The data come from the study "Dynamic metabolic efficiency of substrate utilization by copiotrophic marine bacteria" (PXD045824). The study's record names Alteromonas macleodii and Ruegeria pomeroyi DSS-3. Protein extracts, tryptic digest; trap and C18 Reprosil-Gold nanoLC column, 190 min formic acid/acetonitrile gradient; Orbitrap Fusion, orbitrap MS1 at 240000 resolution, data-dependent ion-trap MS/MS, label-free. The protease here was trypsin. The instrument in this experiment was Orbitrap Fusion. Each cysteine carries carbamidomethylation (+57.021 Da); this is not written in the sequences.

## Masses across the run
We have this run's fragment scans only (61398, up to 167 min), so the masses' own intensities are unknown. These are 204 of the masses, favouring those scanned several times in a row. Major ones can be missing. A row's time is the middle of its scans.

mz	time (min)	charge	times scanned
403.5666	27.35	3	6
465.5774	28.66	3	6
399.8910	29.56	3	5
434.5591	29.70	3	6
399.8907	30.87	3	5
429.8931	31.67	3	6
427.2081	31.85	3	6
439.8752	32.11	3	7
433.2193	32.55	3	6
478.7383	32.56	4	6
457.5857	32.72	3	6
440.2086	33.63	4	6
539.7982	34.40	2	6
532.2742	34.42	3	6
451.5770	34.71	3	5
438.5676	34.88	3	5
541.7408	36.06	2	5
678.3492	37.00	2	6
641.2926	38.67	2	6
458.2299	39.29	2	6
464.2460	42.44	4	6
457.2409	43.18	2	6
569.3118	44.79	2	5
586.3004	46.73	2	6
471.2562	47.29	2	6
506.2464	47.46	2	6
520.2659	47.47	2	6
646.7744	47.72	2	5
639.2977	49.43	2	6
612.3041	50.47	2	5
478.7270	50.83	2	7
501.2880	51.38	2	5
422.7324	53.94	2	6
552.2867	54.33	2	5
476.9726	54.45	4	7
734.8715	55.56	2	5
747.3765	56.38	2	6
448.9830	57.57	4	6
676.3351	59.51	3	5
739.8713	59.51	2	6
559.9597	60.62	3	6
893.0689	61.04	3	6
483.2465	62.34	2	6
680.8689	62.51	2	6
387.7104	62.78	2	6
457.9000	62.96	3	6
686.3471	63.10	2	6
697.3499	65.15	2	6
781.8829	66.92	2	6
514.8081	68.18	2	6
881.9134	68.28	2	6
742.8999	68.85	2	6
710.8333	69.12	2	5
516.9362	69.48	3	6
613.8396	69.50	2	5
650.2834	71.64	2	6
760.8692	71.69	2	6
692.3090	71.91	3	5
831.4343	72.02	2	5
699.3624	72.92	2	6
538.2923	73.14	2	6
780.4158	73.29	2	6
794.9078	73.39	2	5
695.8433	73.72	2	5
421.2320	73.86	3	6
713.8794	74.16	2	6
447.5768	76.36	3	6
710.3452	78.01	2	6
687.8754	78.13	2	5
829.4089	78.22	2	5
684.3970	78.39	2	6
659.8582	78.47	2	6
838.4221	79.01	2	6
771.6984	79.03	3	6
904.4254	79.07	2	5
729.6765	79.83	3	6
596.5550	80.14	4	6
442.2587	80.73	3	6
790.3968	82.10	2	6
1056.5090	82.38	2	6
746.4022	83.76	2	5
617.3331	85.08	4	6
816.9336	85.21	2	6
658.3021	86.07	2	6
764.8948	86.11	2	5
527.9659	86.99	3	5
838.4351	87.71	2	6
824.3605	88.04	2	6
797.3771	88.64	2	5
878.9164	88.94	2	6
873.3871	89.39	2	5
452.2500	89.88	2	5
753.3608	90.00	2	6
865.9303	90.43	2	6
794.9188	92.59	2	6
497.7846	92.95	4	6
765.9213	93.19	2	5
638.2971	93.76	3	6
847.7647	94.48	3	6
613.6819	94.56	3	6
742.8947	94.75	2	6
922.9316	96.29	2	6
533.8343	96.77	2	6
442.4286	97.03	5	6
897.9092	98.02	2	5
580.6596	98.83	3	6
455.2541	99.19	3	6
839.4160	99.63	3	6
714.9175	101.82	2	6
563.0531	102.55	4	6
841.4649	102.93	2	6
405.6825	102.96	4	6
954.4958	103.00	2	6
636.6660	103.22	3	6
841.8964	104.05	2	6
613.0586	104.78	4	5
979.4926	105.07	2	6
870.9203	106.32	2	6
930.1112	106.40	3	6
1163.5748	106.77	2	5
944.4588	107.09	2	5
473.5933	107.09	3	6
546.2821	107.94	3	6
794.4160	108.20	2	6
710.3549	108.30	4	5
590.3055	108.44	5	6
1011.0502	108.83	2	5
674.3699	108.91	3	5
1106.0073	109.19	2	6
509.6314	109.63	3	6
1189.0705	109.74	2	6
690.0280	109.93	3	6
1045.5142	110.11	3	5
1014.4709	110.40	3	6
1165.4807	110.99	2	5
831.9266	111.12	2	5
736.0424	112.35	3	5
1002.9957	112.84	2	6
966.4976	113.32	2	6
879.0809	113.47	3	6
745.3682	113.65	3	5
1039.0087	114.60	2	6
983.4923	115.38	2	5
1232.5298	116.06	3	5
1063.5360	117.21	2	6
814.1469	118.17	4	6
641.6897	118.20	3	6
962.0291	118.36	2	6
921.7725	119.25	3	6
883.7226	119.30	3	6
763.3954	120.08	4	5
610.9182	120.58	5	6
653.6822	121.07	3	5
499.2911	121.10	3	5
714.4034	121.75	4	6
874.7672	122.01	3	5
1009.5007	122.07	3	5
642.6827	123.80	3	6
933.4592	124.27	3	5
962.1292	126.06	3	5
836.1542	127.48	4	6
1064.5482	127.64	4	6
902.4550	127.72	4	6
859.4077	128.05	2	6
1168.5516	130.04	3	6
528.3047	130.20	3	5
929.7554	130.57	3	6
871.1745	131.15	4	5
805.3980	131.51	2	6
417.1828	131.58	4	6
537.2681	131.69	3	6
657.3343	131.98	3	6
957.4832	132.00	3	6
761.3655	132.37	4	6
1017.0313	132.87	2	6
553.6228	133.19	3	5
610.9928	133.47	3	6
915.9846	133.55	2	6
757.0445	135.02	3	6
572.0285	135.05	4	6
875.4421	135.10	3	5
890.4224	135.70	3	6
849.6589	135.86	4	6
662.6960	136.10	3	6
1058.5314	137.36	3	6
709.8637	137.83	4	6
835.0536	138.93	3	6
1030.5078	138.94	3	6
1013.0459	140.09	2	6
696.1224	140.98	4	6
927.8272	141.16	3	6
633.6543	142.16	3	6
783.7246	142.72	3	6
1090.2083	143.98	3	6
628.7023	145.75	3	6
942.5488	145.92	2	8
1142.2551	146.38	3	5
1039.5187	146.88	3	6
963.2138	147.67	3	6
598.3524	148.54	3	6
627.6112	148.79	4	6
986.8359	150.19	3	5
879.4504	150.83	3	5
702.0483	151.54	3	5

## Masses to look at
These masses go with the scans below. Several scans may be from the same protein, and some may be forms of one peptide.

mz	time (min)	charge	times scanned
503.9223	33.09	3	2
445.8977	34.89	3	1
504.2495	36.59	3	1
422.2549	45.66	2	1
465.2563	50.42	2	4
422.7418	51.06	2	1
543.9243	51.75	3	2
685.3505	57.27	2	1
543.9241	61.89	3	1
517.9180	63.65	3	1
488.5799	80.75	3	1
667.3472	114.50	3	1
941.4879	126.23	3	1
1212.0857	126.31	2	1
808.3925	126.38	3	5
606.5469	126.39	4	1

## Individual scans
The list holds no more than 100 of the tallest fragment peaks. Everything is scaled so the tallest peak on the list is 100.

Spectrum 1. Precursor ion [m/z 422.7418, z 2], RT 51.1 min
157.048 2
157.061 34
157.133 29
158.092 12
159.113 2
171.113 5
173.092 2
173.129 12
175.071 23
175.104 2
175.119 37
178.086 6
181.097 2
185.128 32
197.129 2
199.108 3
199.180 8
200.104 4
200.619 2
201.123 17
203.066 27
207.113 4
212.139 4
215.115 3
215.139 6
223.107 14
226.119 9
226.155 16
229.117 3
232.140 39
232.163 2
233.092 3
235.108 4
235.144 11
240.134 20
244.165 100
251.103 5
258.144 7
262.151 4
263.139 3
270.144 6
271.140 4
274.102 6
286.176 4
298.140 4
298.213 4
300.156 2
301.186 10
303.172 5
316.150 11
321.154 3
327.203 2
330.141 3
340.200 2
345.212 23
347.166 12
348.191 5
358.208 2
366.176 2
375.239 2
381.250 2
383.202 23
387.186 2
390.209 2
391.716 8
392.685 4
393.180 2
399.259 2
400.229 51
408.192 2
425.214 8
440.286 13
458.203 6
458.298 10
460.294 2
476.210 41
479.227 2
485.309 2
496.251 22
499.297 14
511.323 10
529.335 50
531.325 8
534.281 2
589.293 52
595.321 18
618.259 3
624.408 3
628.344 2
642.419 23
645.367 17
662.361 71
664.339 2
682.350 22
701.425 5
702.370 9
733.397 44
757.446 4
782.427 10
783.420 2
Peak annotations: 244.165 (y2 +PK); 345.212 (y3 +T); 458.298 (y4 +L); 529.335 (y5 +A); 642.419 (y6 +I); 757.446 (y7 +D); 203.066 (b2 +SD); 316.150 (b3 +I); 387.186 (b4 +A); 226.155 (y2-H2O); 327.203 (y3-H2O); 440.286 (y4-H2O); 511.323 (y5-H2O); 624.408 (y6-H2O); 298.140 (b3-H2O); 175.071 (a2); 286.176 (internal-ALT); 298.213 (internal-IAL); 300.156 (internal-DIA); 399.259 (internal-IALT)
Suggested sequence: SDIALTPK [0.99]

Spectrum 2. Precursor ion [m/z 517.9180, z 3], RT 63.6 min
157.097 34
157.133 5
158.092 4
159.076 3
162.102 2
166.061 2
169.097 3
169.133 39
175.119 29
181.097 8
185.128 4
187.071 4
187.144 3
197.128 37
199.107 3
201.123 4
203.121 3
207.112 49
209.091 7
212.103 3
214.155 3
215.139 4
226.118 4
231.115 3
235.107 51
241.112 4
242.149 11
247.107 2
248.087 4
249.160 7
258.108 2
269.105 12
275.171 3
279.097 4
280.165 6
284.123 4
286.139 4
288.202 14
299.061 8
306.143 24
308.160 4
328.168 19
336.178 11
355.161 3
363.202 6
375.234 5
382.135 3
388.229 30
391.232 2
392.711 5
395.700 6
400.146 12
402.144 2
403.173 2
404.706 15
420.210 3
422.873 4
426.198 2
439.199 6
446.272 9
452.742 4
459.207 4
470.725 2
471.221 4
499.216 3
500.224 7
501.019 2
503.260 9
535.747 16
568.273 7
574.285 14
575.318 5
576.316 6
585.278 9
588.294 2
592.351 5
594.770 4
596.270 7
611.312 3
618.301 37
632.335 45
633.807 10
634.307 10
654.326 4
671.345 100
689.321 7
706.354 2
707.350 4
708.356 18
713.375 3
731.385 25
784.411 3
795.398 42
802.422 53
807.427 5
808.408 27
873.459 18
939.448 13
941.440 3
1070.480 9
Peak annotations: 175.119 (y1 +R); 388.229 (y4 +AAA); 503.260 (y5 +D); 574.285 (y6 +A); 671.345 (y7 +P); 336.178 (y7 2+); 808.408 (y8 +H); 404.706 (y8 2+); 939.448 (y9 +M); 1070.480 (y10 +M); 535.747 (y10 2+); 585.278 (y11 2+ +V); 633.807 (y12 2+ +P); 422.873 (y12 3+); 157.097 (b2 +GV); 286.139 (b3 +E); 689.321 (b14 2+); 158.092 (y1-NH3); 654.326 (y7-NH3); 395.700 (y8-H2O 2+); 258.108 (internal-ADA); 284.123 (internal-PAD); 328.168 (internal-PVM); 355.161 (internal-PADA); 400.146 (internal-MMH); 426.198 (internal-PADAA); 459.207 (internal-PVMM); 499.216 (internal-VMMH); 596.270 (internal-PVMMH); 634.307 (y12 2+ isotope)
Suggested sequence: GVEPVMMHPADAAAR [0.99]
Probably co-isolated: AGLYDAATVR/2 at m/z 518.77, with 242.149 (b3); 375.234 (y3); 446.272 (y4); 632.335 (y6); 795.398 (y7)

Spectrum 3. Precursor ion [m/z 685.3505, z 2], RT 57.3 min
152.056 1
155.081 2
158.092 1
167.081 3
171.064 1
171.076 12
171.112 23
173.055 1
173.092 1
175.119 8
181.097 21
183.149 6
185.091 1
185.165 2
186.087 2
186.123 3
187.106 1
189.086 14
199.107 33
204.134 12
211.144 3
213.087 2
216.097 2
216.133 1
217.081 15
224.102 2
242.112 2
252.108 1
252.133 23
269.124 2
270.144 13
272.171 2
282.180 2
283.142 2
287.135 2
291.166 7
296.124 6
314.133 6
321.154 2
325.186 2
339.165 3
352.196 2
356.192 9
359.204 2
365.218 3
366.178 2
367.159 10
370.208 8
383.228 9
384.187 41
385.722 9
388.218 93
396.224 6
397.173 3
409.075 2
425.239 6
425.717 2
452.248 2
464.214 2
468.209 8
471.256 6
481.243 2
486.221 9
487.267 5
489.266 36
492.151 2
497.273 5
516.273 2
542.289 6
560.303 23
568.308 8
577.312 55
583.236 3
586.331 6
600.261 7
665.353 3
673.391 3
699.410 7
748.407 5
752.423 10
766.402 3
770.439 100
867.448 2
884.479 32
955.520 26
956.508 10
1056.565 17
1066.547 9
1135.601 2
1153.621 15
Peak annotations: 204.134 (y2 +GK); 291.166 (y3 +S); 388.218 (y4 +P); 489.266 (y5 +T); 560.303 (y6 +A); 673.391 (y7 +L); 770.439 (y8 +P); 385.722 (y8 2+); 884.479 (y9 +N); 955.520 (y10 +A); 1056.565 (y11 +T); 1153.621 (y12 +P); 577.312 (y12 2+); 217.081 (b2 +TD); 314.133 (b3 +P); 486.221 (b5 +TA); 600.261 (b6 +N); 186.123 (y2-H2O); 187.106 (y2-NH3); 370.208 (y4-H2O); 471.256 (y5-H2O); 542.289 (y6-H2O); 752.423 (y8-H2O); 867.448 (y9-NH3); 1135.601 (y12-H2O); 568.308 (y12-H2O 2+); 296.124 (b3-H2O); 397.173 (b4-H2O); 468.209 (b5-H2O); 583.236 (b6-NH3); 189.086 (a2); 155.081 (internal-TA-H2O); 158.092 (internal-AN-CO); 167.081 (internal-PS-H2O); 171.112 (internal-PT-CO); 173.092 (internal-TA); 181.097 (internal-PT-H2O); 183.149 (internal-PL-CO); 185.091 (internal-PS); 186.087 (internal-AN); 199.107 (internal-PT); 211.144 (internal-PL); 213.087 (internal-DP); 224.102 (internal-PSG-H2O); 242.112 (internal-PSG); 252.133 (internal-PTA-H2O); 269.124 (internal-TAN-H2O); 270.144 (internal-PTA); 282.180 (internal-PLA); 283.142 (internal-ANP); 287.135 (internal-TAN); 325.186 (internal-NPL); 383.228 (internal-PLAT); 384.187 (internal-PTAN); 396.224 (internal-ANPL); 481.243 (internal-PTANP)
Suggested sequence: TDPTANPLATPSGK [0.99]

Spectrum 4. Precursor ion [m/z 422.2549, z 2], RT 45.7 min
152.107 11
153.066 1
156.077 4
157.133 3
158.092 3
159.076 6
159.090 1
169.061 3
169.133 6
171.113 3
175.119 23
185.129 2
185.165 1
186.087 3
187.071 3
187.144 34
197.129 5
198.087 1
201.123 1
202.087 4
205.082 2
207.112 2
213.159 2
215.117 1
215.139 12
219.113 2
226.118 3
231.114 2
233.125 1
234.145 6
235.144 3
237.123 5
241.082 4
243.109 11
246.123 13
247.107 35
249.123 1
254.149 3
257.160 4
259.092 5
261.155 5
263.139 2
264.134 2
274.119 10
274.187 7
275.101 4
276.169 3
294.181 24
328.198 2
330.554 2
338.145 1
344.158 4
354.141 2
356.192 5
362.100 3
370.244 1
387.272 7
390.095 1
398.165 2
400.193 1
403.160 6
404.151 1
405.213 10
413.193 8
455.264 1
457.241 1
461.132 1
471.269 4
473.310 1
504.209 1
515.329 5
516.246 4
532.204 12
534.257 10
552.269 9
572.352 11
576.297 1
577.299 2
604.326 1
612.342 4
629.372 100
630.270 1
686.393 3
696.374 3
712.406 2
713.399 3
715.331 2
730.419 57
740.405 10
Peak annotations: 175.119 (y1 +R); 274.187 (y2 +V); 387.272 (y3 +I); 515.329 (y4 +Q); 572.352 (y5 +G); 629.372 (y6 +G); 730.419 (y7 +T); 215.139 (b2 +LT); 457.241 (b5 +GGQ); 158.092 (y1-NH3); 257.160 (y2-NH3); 370.244 (y3-NH3); 612.342 (y6-NH3); 712.406 (y7-H2O); 713.399 (y7-NH3); 197.129 (b2-H2O); 254.149 (b3-H2O); 187.144 (a2); 159.076 (internal-TG); 185.165 (internal-IV-CO); 186.087 (internal-GQ); 213.159 (internal-IV); 243.109 (internal-GGQ); 344.158 (internal-TGGQ); 356.192 (internal-GGQI)
Suggested sequence: LTGGQIVR [0.99]

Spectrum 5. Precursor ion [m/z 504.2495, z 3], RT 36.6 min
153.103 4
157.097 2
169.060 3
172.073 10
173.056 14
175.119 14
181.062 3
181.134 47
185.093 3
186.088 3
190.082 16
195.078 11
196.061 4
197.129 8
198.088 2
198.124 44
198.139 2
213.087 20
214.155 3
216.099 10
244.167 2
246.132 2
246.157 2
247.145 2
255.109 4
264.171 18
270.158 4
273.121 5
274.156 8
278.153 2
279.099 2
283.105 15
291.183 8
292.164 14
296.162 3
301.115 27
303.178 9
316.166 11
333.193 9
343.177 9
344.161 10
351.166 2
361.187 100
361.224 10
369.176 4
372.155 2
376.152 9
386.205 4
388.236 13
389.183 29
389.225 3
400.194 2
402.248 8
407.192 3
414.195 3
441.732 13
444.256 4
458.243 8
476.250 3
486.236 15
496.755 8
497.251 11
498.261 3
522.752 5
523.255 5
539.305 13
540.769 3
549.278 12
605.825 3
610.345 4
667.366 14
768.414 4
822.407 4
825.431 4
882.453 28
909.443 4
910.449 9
Peak annotations: 175.119 (y1 +R); 303.178 (y2 +Q); 402.248 (y3 +V); 539.305 (y4 +H); 270.158 (y4 2+); 610.345 (y5 +A); 667.366 (y6 +G); 768.414 (y7 +T); 825.431 (y8 +G); 882.453 (y9 +G); 441.732 (y9 2+); 549.278 (y11 2+ +SQ); 605.825 (y12 2+ +I); 173.056 (b2 +N(deam)G); 301.115 (b3 +Q); 414.195 (b4 +I); 496.755 (y10-H2O 2+); 497.251 (y10-NH3 2+); 540.769 (y11-NH3 2+); 283.105 (b3-H2O); 273.121 (a3); 386.205 (a4); 198.088 (internal-GGT-H2O); 216.099 (internal-GGT)
Suggested sequence: N(deam)GQISQGGTGAHVQR [0.95]

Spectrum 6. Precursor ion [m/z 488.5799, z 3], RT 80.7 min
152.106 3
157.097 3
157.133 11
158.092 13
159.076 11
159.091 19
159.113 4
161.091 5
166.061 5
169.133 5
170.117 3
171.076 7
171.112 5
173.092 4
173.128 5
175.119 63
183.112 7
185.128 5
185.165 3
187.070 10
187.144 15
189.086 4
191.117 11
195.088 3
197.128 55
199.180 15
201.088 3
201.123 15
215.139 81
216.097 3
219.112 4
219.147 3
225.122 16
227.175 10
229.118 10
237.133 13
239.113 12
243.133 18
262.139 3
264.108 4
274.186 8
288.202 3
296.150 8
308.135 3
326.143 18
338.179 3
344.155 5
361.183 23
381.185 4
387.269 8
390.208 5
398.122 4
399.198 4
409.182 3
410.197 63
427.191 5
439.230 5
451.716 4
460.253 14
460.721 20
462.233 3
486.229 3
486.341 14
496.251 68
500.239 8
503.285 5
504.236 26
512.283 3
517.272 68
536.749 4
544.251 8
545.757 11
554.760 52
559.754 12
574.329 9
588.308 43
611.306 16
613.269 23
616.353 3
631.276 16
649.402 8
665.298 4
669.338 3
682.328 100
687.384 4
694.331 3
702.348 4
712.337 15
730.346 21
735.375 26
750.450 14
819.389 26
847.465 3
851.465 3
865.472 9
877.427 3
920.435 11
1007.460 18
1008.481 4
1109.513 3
Peak annotations: 175.119 (y1 +R); 338.179 (y2 +Y); 439.230 (y3 +T); 496.251 (y4 +G); 682.328 (y5 +W); 819.389 (y6 +H); 410.197 (y6 2+); 920.435 (y7 +T); 460.721 (y7 2+); 1007.460 (y8 +S); 504.236 (y8 2+); 554.760 (y9 2+ +T); 611.306 (y10 2+ +L); 243.133 (b2 +EL); 158.092 (y1-NH3); 665.298 (y5-NH3); 451.716 (y7-H2O 2+); 545.757 (y9-H2O 2+); 225.122 (b2-H2O); 215.139 (a2); 159.076 (internal-GT); 161.091 (internal-TS-CO); 171.076 (internal-TS-H2O); 189.086 (internal-TS); 199.180 (internal-LL-CO); 227.175 (internal-LL); 239.113 (internal-TH); 308.135 (internal-STH-H2O); 326.143 (internal-STH); 427.191 (internal-TSTH); 159.091 (immonium W)
Suggested sequence: ELLTSTHWGTYR [0.99]

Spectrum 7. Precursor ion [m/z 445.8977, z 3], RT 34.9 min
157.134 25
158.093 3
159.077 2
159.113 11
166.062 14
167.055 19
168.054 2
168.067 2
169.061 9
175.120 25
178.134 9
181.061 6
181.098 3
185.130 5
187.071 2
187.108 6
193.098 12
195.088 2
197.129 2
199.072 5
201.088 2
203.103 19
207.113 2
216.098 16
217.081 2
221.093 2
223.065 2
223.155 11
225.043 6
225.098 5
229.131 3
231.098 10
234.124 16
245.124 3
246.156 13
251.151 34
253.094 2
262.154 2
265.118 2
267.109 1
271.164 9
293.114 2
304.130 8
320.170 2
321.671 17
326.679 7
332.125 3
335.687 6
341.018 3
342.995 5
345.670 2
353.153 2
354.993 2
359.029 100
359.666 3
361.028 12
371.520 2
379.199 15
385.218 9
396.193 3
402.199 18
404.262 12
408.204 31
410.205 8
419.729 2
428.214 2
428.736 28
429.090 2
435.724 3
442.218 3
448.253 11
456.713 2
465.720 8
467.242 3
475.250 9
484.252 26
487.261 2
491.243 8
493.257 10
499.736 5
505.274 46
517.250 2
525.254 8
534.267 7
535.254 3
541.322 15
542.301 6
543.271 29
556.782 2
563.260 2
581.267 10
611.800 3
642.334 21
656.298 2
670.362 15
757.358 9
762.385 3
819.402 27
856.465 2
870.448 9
Peak annotations: 175.120 (y1 +R); 262.154 (y2 +S); 448.253 (y4 +SV); 505.274 (y5 +G); 642.334 (y6 +H); 321.671 (y6 2+); 757.358 (y7 +D); 870.448 (y8 +L); 435.724 (y8 2+); 543.271 (y10 2+ +SQ); 611.800 (y11 2+ +H); 408.204 (y11 3+); 251.151 (b2 +LH); 158.093 (y1-NH3); 245.124 (y2-NH3); 487.261 (y5-H2O); 491.243 (y9-NH3 2+); 534.267 (y10-H2O 2+); 320.170 (b3-H2O); 223.155 (a2)
Suggested sequence: LHSQLDHGSVSR [0.99]
Probably co-isolated: EGYESVEHTKR/3 at m/z 445.55, with 187.071 (b2); 404.262 (y3); 541.322 (y4); 670.362 (y5); 856.465 (y7)

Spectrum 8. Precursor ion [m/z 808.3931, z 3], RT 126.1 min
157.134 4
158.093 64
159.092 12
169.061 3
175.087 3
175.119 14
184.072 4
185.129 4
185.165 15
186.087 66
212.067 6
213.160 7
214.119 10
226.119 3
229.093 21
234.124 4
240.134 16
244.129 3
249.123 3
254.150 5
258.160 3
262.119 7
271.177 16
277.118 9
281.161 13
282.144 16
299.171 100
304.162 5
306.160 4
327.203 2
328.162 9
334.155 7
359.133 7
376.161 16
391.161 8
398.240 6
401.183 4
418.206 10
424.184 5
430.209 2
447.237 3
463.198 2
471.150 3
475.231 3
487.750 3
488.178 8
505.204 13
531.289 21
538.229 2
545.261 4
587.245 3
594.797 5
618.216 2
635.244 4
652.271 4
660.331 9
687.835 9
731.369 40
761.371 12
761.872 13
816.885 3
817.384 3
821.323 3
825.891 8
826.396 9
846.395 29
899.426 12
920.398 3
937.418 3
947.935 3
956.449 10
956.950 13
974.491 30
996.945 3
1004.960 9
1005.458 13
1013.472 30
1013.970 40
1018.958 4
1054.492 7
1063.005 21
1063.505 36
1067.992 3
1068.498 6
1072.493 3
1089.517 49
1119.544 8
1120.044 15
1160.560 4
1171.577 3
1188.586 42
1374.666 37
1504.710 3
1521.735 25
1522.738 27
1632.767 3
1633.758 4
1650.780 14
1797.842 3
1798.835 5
Peak annotations: 175.119 (y1 +R); 304.162 (y2 +E); 418.206 (y3 +N); 531.289 (y4 +L); 660.331 (y5 +E); 731.369 (y6 +A); 846.395 (y7 +D); 974.491 (y8 +K); 487.750 (y8 2+); 1089.517 (y9 +D); 545.261 (y9 2+); 1188.586 (y10 +V); 594.797 (y10 2+); 1374.666 (y11 +W); 687.835 (y11 2+); 1521.735 (y12 +F); 761.371 (y12 2+); 1650.780 (y13 +E); 825.891 (y13 2+); 1797.842 (y14 +F); 899.426 (y14 2+); 956.449 (y15 2+ +N); 1013.472 (y16 2+ +N); 1063.005 (y17 2+ +V); 1119.544 (y18 2+ +L); 186.087 (b2 +NA); 299.171 (b3 +L); 398.240 (b4 +V); 401.183 (y3-NH3); 1072.493 (y9-NH3); 1504.710 (y12-NH3); 1632.767 (y13-H2O); 1633.758 (y13-NH3); 816.885 (y13-H2O 2+); 817.384 (y13-NH3 2+); 947.935 (y15-NH3 2+); 1004.960 (y16-NH3 2+); 1054.492 (y17-NH3 2+); 169.061 (b2-NH3); 281.161 (b3-H2O); 282.144 (b3-NH3); 158.093 (a2); 271.177 (a3); 157.134 (internal-AL-CO); 185.129 (internal-AL); 185.165 (internal-LV-CO); 213.160 (internal-LV); 214.119 (internal-VN); 229.093 (internal-NN); 234.124 (internal-NF-CO); 244.129 (internal-DK); 249.123 (internal-FE-CO); 262.119 (internal-NF); 277.118 (internal-FE); 306.160 (internal-FW-CO); 327.203 (internal-LVN); 328.162 (internal-VNN); 334.155 (internal-FW); 376.161 (internal-NNF); 391.161 (internal-NFE); 424.184 (internal-FEF); 463.198 (internal-EFW); 475.231 (internal-VNNF); 505.204 (internal-NNFE); 538.229 (internal-NFEF); 159.092 (immonium W); 761.872 (y12 2+ isotope); 826.396 (y13 2+ isotope); 956.950 (y15 2+ isotope); 1005.458 (y16-NH3 2+ isotope); 1013.970 (y16 2+ isotope); 1063.505 (y17 2+ isotope); 1120.044 (y18 2+ isotope); 1522.738 (y12 isotope); 1798.835 (y14 isotope)
Suggested sequence: NALVNNFEFWVDKDAELNER [0.99]

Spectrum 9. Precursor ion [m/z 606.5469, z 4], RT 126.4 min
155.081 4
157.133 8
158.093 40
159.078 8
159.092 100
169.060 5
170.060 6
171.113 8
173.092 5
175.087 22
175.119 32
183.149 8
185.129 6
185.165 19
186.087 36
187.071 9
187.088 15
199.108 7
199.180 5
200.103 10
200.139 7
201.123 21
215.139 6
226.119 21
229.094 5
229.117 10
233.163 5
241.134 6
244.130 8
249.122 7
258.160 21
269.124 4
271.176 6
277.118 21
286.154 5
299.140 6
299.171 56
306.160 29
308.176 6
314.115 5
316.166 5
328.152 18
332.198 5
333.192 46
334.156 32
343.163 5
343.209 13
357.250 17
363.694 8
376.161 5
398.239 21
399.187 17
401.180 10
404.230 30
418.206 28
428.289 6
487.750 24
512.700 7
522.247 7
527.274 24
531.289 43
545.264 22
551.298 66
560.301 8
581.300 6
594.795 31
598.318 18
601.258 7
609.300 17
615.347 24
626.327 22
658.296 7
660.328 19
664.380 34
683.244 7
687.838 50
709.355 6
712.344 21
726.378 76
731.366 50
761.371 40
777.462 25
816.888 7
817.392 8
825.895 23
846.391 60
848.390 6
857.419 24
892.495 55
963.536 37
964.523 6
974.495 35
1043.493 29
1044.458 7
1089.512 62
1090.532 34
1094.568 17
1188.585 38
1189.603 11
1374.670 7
Same neutral mass as scan 8, in a different charge state and at about the same time. Shared peaks include that scan's y9, y9 2+, y10, y10 2+, y11, y11 2+, y12 2+ and y13 2+.
Peak annotations: 175.119 (y1 +R); 418.206 (y3 +NE); 531.289 (y4 +L); 660.328 (y5 +E); 731.366 (y6 +A); 846.391 (y7 +D); 974.495 (y8 +K); 487.750 (y8 2+); 1089.512 (y9 +D); 545.264 (y9 2+); 1188.585 (y10 +V); 594.795 (y10 2+); 1374.670 (y11 +W); 687.838 (y11 2+); 761.371 (y12 2+ +F); 825.895 (y13 2+ +E); 186.087 (b2 +NA); 299.171 (b3 +L); 398.239 (b4 +V); 626.327 (b6 +NN); 286.154 (y2-H2O); 401.180 (y3-NH3); 816.888 (y13-H2O 2+); 817.392 (y13-NH3 2+); 169.060 (b2-NH3); 609.300 (b6-NH3); 158.093 (a2); 271.176 (a3); 157.133 (internal-AL-CO); 159.078 (internal-DA-CO); 185.129 (internal-AL); 187.071 (internal-DA); 229.094 (internal-NN); 244.130 (internal-DK); 249.122 (internal-FE-CO); 277.118 (internal-FE); 306.160 (internal-FW-CO); 334.156 (internal-FW); 376.161 (internal-NNF); 159.092 (immonium W)
Suggested sequence: NALVNNFEFWVDKDAELNER [0.99]
Probably co-isolated: KAPTEAQMADLLFAWK/3 at m/z 607.32, with 200.139 (b2); 333.192 (y2); 404.230 (y3); 551.298 (y4); 598.318 (b6); 664.380 (y5); 726.378 (b7); 777.462 (y6); 857.419 (b8); 892.495 (y7); 963.536 (y8); 1094.568 (y9)

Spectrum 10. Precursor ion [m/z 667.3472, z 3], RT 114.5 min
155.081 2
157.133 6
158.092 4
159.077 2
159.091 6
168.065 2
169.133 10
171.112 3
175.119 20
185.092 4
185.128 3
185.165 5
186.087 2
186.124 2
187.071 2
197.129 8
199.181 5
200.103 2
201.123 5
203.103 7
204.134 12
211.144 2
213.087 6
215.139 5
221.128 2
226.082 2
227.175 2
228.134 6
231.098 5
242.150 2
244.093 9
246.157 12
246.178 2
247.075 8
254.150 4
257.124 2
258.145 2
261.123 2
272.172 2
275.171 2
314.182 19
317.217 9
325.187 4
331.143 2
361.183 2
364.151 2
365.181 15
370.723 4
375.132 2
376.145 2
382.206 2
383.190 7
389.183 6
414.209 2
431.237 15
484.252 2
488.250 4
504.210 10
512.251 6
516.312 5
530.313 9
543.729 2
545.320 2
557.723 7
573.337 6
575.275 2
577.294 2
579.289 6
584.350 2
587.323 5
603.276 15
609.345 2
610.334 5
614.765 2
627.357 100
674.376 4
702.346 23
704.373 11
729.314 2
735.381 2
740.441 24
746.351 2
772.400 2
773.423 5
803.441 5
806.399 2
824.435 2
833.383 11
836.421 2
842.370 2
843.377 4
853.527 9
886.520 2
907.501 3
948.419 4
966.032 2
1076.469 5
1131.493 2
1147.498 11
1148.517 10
Peak annotations: 175.119 (y1 +R); 246.157 (y2 +A); 431.237 (y4 +GQ); 627.357 (y6 +PV); 314.182 (y6 2+); 740.441 (y7 +L); 370.723 (y7 2+); 853.527 (y8 +I); 213.087 (b2 +DP); 376.145 (b3 +Y); 504.210 (b4 +Q); 603.276 (b5 +V); 702.346 (b6 +V); 833.383 (b7 +M); 948.419 (b8 +D); 1076.469 (b9 +Q); 1147.498 (b10 +A); 158.092 (y1-NH3); 414.209 (y4-NH3); 610.334 (y6-NH3); 185.092 (a2); 157.133 (internal-AI-CO); 169.133 (internal-PV-CO); 185.128 (internal-AI); 186.087 (internal-GQ); 197.129 (internal-PV); 199.181 (internal-IL-CO); 200.103 (internal-QA); 211.144 (internal-LP); 227.175 (internal-IL); 228.134 (internal-QV); 244.093 (internal-DQ); 247.075 (internal-MD); 254.150 (internal-PVG); 257.124 (internal-GQA); 261.123 (internal-PY); 375.132 (internal-MDQ); 382.206 (internal-PVGQ); 389.183 (internal-PYQ); 488.250 (internal-PYQV)
Suggested sequence: DPYQVVMDQAILPVGQAR [0.99]

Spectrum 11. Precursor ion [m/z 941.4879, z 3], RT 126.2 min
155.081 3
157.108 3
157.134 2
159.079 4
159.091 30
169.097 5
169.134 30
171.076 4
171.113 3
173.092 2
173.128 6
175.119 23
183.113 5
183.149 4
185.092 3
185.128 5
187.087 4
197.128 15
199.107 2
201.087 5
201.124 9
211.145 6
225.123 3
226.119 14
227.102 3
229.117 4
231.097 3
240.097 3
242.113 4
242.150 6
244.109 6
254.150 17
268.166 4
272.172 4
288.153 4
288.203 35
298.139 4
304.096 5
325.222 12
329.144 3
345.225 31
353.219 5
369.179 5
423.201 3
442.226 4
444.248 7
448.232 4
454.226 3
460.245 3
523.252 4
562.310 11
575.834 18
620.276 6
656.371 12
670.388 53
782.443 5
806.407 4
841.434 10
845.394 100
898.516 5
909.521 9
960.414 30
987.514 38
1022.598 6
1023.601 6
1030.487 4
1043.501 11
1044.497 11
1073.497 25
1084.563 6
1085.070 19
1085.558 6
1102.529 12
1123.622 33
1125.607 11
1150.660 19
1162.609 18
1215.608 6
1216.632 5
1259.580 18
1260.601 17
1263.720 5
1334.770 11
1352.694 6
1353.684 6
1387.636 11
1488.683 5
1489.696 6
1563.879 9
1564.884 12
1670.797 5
Peak annotations: 175.119 (y1 +R); 448.232 (y3 +LC); 620.276 (y5 +GD); 845.394 (y7 +PQ); 423.201 (y7 2+); 960.414 (y8 +D); 1073.497 (y9 +L); 1259.580 (y10 +W); 1387.636 (y12 +GA); 1488.683 (y13 +T); 201.124 (b2 +LS); 656.371 (b6); 909.521 (b9 +PGV); 1022.598 (b10 +I); 1150.660 (b11 +Q); 575.834 (b11 2+); 1263.720 (b12 +I); 1334.770 (b13 +A); 1563.879 (b16 +TGA); 782.443 (b16 2+); 157.108 (y1-H2O); 183.113 (b2-H2O); 298.139 (b3-H2O); 369.179 (b4-H2O); 173.128 (a2); 288.153 (a3); 254.150 (internal-PGV); 454.226 (internal-LDPQ); 159.091 (immonium W); 1023.601 (b10 isotope); 1489.696 (y13 isotope); 1564.884 (b16 isotope)
Suggested sequence: LSDAIRPGVIQIATGAWLDPQGDLCR [0.99]

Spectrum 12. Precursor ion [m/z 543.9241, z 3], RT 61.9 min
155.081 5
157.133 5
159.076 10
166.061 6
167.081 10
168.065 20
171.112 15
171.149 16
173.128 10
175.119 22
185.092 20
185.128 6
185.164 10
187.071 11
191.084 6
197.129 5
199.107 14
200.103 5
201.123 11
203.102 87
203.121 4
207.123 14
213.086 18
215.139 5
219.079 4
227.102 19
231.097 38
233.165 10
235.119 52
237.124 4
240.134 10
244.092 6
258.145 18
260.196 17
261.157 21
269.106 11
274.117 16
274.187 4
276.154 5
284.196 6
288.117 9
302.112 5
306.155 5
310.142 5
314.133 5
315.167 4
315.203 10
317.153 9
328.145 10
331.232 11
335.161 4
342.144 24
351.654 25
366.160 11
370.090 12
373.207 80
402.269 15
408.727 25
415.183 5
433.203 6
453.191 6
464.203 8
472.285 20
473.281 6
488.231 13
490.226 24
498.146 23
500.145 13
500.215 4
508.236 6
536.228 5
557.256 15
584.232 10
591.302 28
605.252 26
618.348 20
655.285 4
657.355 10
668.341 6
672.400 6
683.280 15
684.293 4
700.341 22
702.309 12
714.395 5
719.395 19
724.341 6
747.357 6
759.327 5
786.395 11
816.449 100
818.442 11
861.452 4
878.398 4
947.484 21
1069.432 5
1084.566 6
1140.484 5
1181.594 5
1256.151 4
Peak annotations: 260.196 (y2 +LK); 331.232 (y3 +A); 402.269 (y4 +A); 618.348 (y6 +SE); 719.395 (y7 +T); 816.449 (y8 +P); 408.727 (y8 2+); 947.484 (y9 +M); 1181.594 (y11 +PH); 591.302 (y11 2+); 700.341 (y13 2+ +M(ox)A); 231.097 (b2 +TE); 683.280 (b6); 342.144 (b6 2+); 668.341 (y13-CH4SO 2+); 213.086 (b2-H2O); 314.133 (b3-CH4SO); 203.102 (a2); 655.285 (a6); 288.117 (internal-SEA); 306.155 (internal-APH); 366.160 (internal-PHM); 415.183 (internal-PTSE); 453.191 (internal-M(ox)APH); 557.256 (internal-PTSEAA)
Suggested sequence: TEM(ox)APHMPTSEAALK [0.99]
Probably co-isolated: EKFIEYGGPDGGDGGK/3 at m/z 542.59, with 258.145 (b2); 261.157 (y3); 433.203 (y5); 490.226 (y6); 605.252 (y7); 702.309 (y8); 759.327 (y9)

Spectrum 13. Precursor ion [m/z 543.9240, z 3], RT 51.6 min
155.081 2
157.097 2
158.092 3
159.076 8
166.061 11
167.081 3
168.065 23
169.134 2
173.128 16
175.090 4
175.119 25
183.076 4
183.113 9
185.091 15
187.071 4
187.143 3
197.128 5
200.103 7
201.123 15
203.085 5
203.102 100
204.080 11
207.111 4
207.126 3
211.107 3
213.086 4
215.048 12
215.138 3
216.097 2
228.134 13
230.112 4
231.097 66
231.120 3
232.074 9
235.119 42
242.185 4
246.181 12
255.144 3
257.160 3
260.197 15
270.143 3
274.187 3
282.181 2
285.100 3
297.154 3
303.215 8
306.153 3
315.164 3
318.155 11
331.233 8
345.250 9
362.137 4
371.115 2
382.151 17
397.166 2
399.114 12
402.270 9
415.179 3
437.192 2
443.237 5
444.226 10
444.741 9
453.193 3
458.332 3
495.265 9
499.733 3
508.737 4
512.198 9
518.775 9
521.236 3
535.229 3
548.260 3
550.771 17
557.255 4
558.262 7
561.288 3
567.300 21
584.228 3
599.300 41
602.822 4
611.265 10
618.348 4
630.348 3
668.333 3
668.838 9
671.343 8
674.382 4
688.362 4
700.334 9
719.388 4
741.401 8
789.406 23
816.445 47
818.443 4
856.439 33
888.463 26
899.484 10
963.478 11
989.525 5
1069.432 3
Same precursor as scan 12, but 10 min earlier. A modification may sit on another residue here, which would move the fragments between the two sites. Shared peaks include scan 12's b2, y2, y3, y4, y6, y7, y8 and y13 2+.
Peak annotations: 260.197 (y2 +LK); 331.233 (y3 +A); 402.270 (y4 +A); 618.348 (y6 +SE); 719.388 (y7 +T); 816.445 (y8 +P); 963.478 (y9 +M(ox)); 550.771 (y10 2+ +H); 599.300 (y11 2+ +P); 700.334 (y13 2+ +MA); 231.097 (b2 +TE); 362.137 (b3 +M); 242.185 (y2-H2O); 899.484 (y9-CH4SO); 518.775 (y10-CH4SO 2+); 567.300 (y11-CH4SO 2+); 213.086 (b2-H2O); 203.102 (a2); 306.153 (internal-APH); 382.151 (internal-PHM(ox)); 415.179 (internal-PTSE); 453.193 (internal-APHM(ox)); 557.255 (internal-PTSEAA)
Suggested sequence: TEMAPHM(ox)PTSEAALK [0.99]
Probably co-isolated: VQSVLDGNPR/2 at m/z 542.79, with 175.119 (y1); 228.134 (b2); 315.164 (b3); 443.237 (y4); 558.262 (y5); 671.343 (y6)

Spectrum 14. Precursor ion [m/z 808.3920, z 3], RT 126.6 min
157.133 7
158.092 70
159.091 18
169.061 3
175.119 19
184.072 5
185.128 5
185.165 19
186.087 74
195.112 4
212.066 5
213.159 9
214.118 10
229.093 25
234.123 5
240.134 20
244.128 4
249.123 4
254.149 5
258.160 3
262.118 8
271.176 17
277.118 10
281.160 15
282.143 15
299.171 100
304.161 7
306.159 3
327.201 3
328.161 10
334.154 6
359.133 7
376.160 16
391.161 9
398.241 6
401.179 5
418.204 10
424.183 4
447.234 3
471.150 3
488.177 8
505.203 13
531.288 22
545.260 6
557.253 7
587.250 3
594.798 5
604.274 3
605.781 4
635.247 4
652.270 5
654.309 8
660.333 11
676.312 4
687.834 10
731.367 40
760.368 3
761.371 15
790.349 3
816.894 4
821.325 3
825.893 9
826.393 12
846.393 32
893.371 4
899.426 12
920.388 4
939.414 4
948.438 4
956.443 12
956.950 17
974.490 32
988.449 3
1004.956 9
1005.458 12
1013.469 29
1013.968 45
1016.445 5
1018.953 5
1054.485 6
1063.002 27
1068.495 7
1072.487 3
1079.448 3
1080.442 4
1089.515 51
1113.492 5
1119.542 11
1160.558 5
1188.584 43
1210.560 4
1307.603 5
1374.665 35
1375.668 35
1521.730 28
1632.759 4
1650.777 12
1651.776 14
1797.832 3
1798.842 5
Same precursor as scan 8. Shared peaks include that scan's y13, y13 2+, y14, y14 2+, y15 2+, y16 2+, y17 2+ and y18 2+.
Peak annotations: 175.119 (y1 +R); 304.161 (y2 +E); 418.204 (y3 +N); 531.288 (y4 +L); 660.333 (y5 +E); 731.367 (y6 +A); 846.393 (y7 +D); 974.490 (y8 +K); 1089.515 (y9 +D); 545.260 (y9 2+); 1188.584 (y10 +V); 594.798 (y10 2+); 1374.665 (y11 +W); 687.834 (y11 2+); 1521.730 (y12 +F); 761.371 (y12 2+); 1650.777 (y13 +E); 825.893 (y13 2+); 1797.832 (y14 +F); 899.426 (y14 2+); 956.443 (y15 2+ +N); 1013.469 (y16 2+ +N); 1063.002 (y17 2+ +V); 1119.542 (y18 2+ +L); 186.087 (b2 +NA); 299.171 (b3 +L); 398.241 (b4 +V); 401.179 (y3-NH3); 1072.487 (y9-NH3); 1632.759 (y13-H2O); 1004.956 (y16-NH3 2+); 1054.485 (y17-NH3 2+); 169.061 (b2-NH3); 281.160 (b3-H2O); 282.143 (b3-NH3); 158.092 (a2); 271.176 (a3); 157.133 (internal-AL-CO); 185.128 (internal-AL); 185.165 (internal-LV-CO); 213.159 (internal-LV); 214.118 (internal-VN); 229.093 (internal-NN); 234.123 (internal-NF-CO); 244.128 (internal-DK); 249.123 (internal-FE-CO); 262.118 (internal-NF); 277.118 (internal-FE); 306.159 (internal-FW-CO); 327.201 (internal-LVN); 328.161 (internal-VNN); 334.154 (internal-FW); 376.160 (internal-NNF); 391.161 (internal-NFE); 424.183 (internal-FEF); 505.203 (internal-NNFE); 159.091 (immonium W); 826.393 (y13 2+ isotope); 956.950 (y15 2+ isotope); 1005.458 (y16-NH3 2+ isotope); 1013.968 (y16 2+ isotope); 1375.668 (y11 isotope); 1651.776 (y13 isotope); 1798.842 (y14 isotope)
Suggested sequence: NALVNNFEFWVDKDAELNER [0.99]

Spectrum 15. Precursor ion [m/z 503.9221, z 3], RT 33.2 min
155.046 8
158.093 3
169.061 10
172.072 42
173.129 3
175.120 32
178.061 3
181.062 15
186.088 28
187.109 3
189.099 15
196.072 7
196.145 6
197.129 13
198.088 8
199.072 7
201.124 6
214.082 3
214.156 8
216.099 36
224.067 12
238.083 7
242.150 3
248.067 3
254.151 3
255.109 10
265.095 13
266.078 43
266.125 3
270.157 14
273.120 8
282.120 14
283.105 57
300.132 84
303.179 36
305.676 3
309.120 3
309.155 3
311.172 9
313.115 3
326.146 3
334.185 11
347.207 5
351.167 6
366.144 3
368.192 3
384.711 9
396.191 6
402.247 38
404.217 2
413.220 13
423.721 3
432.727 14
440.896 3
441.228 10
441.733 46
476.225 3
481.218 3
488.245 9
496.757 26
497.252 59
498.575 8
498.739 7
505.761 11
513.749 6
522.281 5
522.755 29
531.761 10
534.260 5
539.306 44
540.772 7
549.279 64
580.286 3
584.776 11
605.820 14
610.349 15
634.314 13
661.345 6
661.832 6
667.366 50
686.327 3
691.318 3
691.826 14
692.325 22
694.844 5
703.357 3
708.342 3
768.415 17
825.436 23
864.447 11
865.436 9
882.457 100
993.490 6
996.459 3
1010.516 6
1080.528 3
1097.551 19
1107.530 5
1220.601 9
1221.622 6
Against scan 5, the neutral mass is about 0.98 Da lighter. Shared peaks include that scan's y5, y6, y7, y8, y9, y9 2+, y11 2+ and y12 2+. Moved by the same mass: scan 5's b2 to 172.072, b3 to 300.132, b4 to 413.220.
Peak annotations: 175.120 (y1 +R); 303.179 (y2 +Q); 402.247 (y3 +V); 539.306 (y4 +H); 270.157 (y4 2+); 610.349 (y5 +A); 305.676 (y5 2+); 667.366 (y6 +G); 334.185 (y6 2+); 768.415 (y7 +T); 384.711 (y7 2+); 825.436 (y8 +G); 882.457 (y9 +G); 441.733 (y9 2+); 1010.516 (y10 +Q); 505.761 (y10 2+); 1097.551 (y11 +S); 549.279 (y11 2+); 605.820 (y12 2+ +I); 172.072 (b2 +NG); 300.132 (b3 +Q); 413.220 (b4 +I); 158.093 (y1-NH3); 522.281 (y4-NH3); 404.217 (y8-H2O 2+); 864.447 (y9-H2O); 865.436 (y9-NH3); 432.727 (y9-H2O 2+); 993.490 (y10-NH3); 496.757 (y10-H2O 2+); 497.252 (y10-NH3 2+); 1080.528 (y11-NH3); 155.046 (b2-NH3); 282.120 (b3-H2O); 283.105 (b3-NH3); 396.191 (b4-NH3); 173.129 (internal-IS-CO); 186.088 (internal-GQ); 198.088 (internal-SQ-H2O); 201.124 (internal-IS); 214.156 (internal-QI-CO); 216.099 (internal-SQ); 242.150 (internal-QI); 255.109 (internal-SQG-H2O); 266.125 (internal-GAH); 273.120 (internal-SQG)
Suggested sequence: NGQISQGGTGAHVQR [0.99]

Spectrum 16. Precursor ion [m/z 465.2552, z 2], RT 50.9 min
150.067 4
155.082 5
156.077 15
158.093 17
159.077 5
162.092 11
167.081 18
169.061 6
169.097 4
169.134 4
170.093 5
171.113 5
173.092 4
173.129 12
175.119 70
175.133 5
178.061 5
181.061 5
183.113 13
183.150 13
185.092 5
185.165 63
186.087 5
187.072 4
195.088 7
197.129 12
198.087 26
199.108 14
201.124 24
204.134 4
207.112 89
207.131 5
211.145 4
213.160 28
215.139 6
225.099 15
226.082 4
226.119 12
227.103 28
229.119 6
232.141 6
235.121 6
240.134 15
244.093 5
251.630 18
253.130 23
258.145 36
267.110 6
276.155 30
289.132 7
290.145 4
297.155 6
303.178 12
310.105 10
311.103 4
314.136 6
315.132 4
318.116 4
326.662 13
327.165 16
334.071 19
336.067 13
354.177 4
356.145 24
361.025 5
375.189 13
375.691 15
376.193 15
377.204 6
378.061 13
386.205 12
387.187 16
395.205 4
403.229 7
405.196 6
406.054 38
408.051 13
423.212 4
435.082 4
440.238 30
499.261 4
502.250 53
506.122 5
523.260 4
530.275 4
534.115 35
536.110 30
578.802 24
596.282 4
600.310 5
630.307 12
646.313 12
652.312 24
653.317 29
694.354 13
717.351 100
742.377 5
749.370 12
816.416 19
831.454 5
Peak annotations: 175.119 (y1 +R); 290.145 (y2 +D); 403.229 (y3 +L); 646.313 (y5 +NE); 717.351 (y6 +A); 816.416 (y7 +V); 213.160 (b2 +IV); 158.093 (y1-NH3); 386.205 (y3-NH3); 185.165 (a2)
Suggested sequence: IVANELDR [0.99]

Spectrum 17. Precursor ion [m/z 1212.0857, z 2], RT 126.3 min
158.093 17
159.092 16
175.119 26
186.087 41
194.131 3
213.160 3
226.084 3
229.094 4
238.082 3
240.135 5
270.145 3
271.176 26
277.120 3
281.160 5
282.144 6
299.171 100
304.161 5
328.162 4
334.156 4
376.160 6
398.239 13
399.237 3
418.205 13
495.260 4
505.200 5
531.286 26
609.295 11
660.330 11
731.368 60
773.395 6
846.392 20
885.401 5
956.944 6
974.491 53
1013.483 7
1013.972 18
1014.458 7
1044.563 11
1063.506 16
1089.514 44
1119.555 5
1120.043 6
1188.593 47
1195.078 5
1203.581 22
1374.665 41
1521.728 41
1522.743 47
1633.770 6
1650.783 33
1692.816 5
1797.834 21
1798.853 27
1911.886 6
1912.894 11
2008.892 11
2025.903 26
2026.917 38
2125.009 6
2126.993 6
Same neutral mass as scan 8, in a different charge state and at about the same time. The peaks in common include scan 8's y9, y10, y11, y12, y13, y14, y16 2+ and y18 2+.
Peak annotations: 175.119 (y1 +R); 304.161 (y2 +E); 418.205 (y3 +N); 531.286 (y4 +L); 660.330 (y5 +E); 731.368 (y6 +A); 846.392 (y7 +D); 974.491 (y8 +K); 1089.514 (y9 +D); 1188.593 (y10 +V); 1374.665 (y11 +W); 1521.728 (y12 +F); 1650.783 (y13 +E); 1797.834 (y14 +F); 1911.886 (y15 +N); 2025.903 (y16 +N); 1013.483 (y16 2+); 2125.009 (y17 +V); 1119.555 (y18 2+ +L); 186.087 (b2 +NA); 299.171 (b3 +L); 398.239 (b4 +V); 773.395 (b7 +NNF); 1692.816 (b14); 1633.770 (y13-NH3); 2008.892 (y16-NH3); 281.160 (b3-H2O); 282.144 (b3-NH3); 495.260 (b5-NH3); 609.295 (b6-NH3); 885.401 (b8-NH3); 158.093 (a2); 271.176 (a3); 1203.581 (p-NH3 2+); 213.160 (internal-LV); 229.094 (internal-NN); 277.120 (internal-FE); 328.162 (internal-VNN); 334.156 (internal-FW); 376.160 (internal-NNF); 505.200 (internal-NNFE); 159.092 (immonium W); 1522.743 (y12 isotope); 1912.894 (y15 isotope); 2026.917 (y16 isotope)
Suggested sequence: NALVNNFEFWVDKDAELNER [0.99]

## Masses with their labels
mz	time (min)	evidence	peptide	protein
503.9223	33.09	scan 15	NGQISQGGTGAHVQR	Oxidoreductase, molybdopterin-binding protein (Q5LQU6)
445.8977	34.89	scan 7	LHSQLDHGSVSR	Oxidoreductase, molybdopterin-binding protein (Q5LQU6)
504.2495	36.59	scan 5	N(deam)GQISQGGTGAHVQR	Oxidoreductase, molybdopterin-binding protein (Q5LQU6)
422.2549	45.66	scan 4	LTGGQIVR	Oxidoreductase, molybdopterin-binding protein (Q5LQU6)
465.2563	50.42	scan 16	IVANELDR	Oxidoreductase, molybdopterin-binding protein (Q5LQU6)
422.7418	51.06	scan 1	SDIALTPK	Oxidoreductase, molybdopterin-binding protein (Q5LQU6)
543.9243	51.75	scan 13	TEMAPHM(ox)PTSEAALK	Polyamine ABC trasnporter, periplasmic polyamine-binding protein (Q5LMT9)
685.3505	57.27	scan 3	TDPTANPLATPSGK	Oxidoreductase, molybdopterin-binding protein (Q5LQU6)
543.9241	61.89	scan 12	TEM(ox)APHMPTSEAALK	Polyamine ABC trasnporter, periplasmic polyamine-binding protein (Q5LMT9)
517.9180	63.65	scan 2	GVEPVMMHPADAAAR	Oxidoreductase, molybdopterin-binding protein (Q5LQU6)
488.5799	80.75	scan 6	ELLTSTHWGTYR	Oxidoreductase, molybdopterin-binding protein (Q5LQU6)
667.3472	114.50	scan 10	DPYQVVMDQAILPVGQAR	Oxidoreductase, molybdopterin-binding protein (Q5LQU6)
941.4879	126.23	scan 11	LSDAIRPGVIQIATGAWLDPQGDLCR	Oxidoreductase, molybdopterin-binding protein (Q5LQU6)
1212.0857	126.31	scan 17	NALVNNFEFWVDKDAELNER	Polyamine ABC trasnporter, periplasmic polyamine-binding protein (Q5LMT9)
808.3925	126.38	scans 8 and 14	NALVNNFEFWVDKDAELNER	Polyamine ABC trasnporter, periplasmic polyamine-binding protein (Q5LMT9)
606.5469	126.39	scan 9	NALVNNFEFWVDKDAELNER	Polyamine ABC trasnporter, periplasmic polyamine-binding protein (Q5LMT9)

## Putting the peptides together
- Scans 1, 2, 3, 4, 5, 6, 7, 10, 11, 15 and 16: 10 peptides of Oxidoreductase, molybdopterin-binding protein (SPO2389, Q5LQU6). These scans cover residues 17-28, 102-109, 202-216, 484-509, 585-598, 646-657, 663-677, 679-686 and 700-725 of its 760 residues.
- Scans 8, 9, 12, 13, 14 and 17: 2 peptides of Polyamine ABC trasnporter, periplasmic polyamine-binding protein (SPO3473, Q5LMT9). These scans cover residues 316-350 of its 357 residues.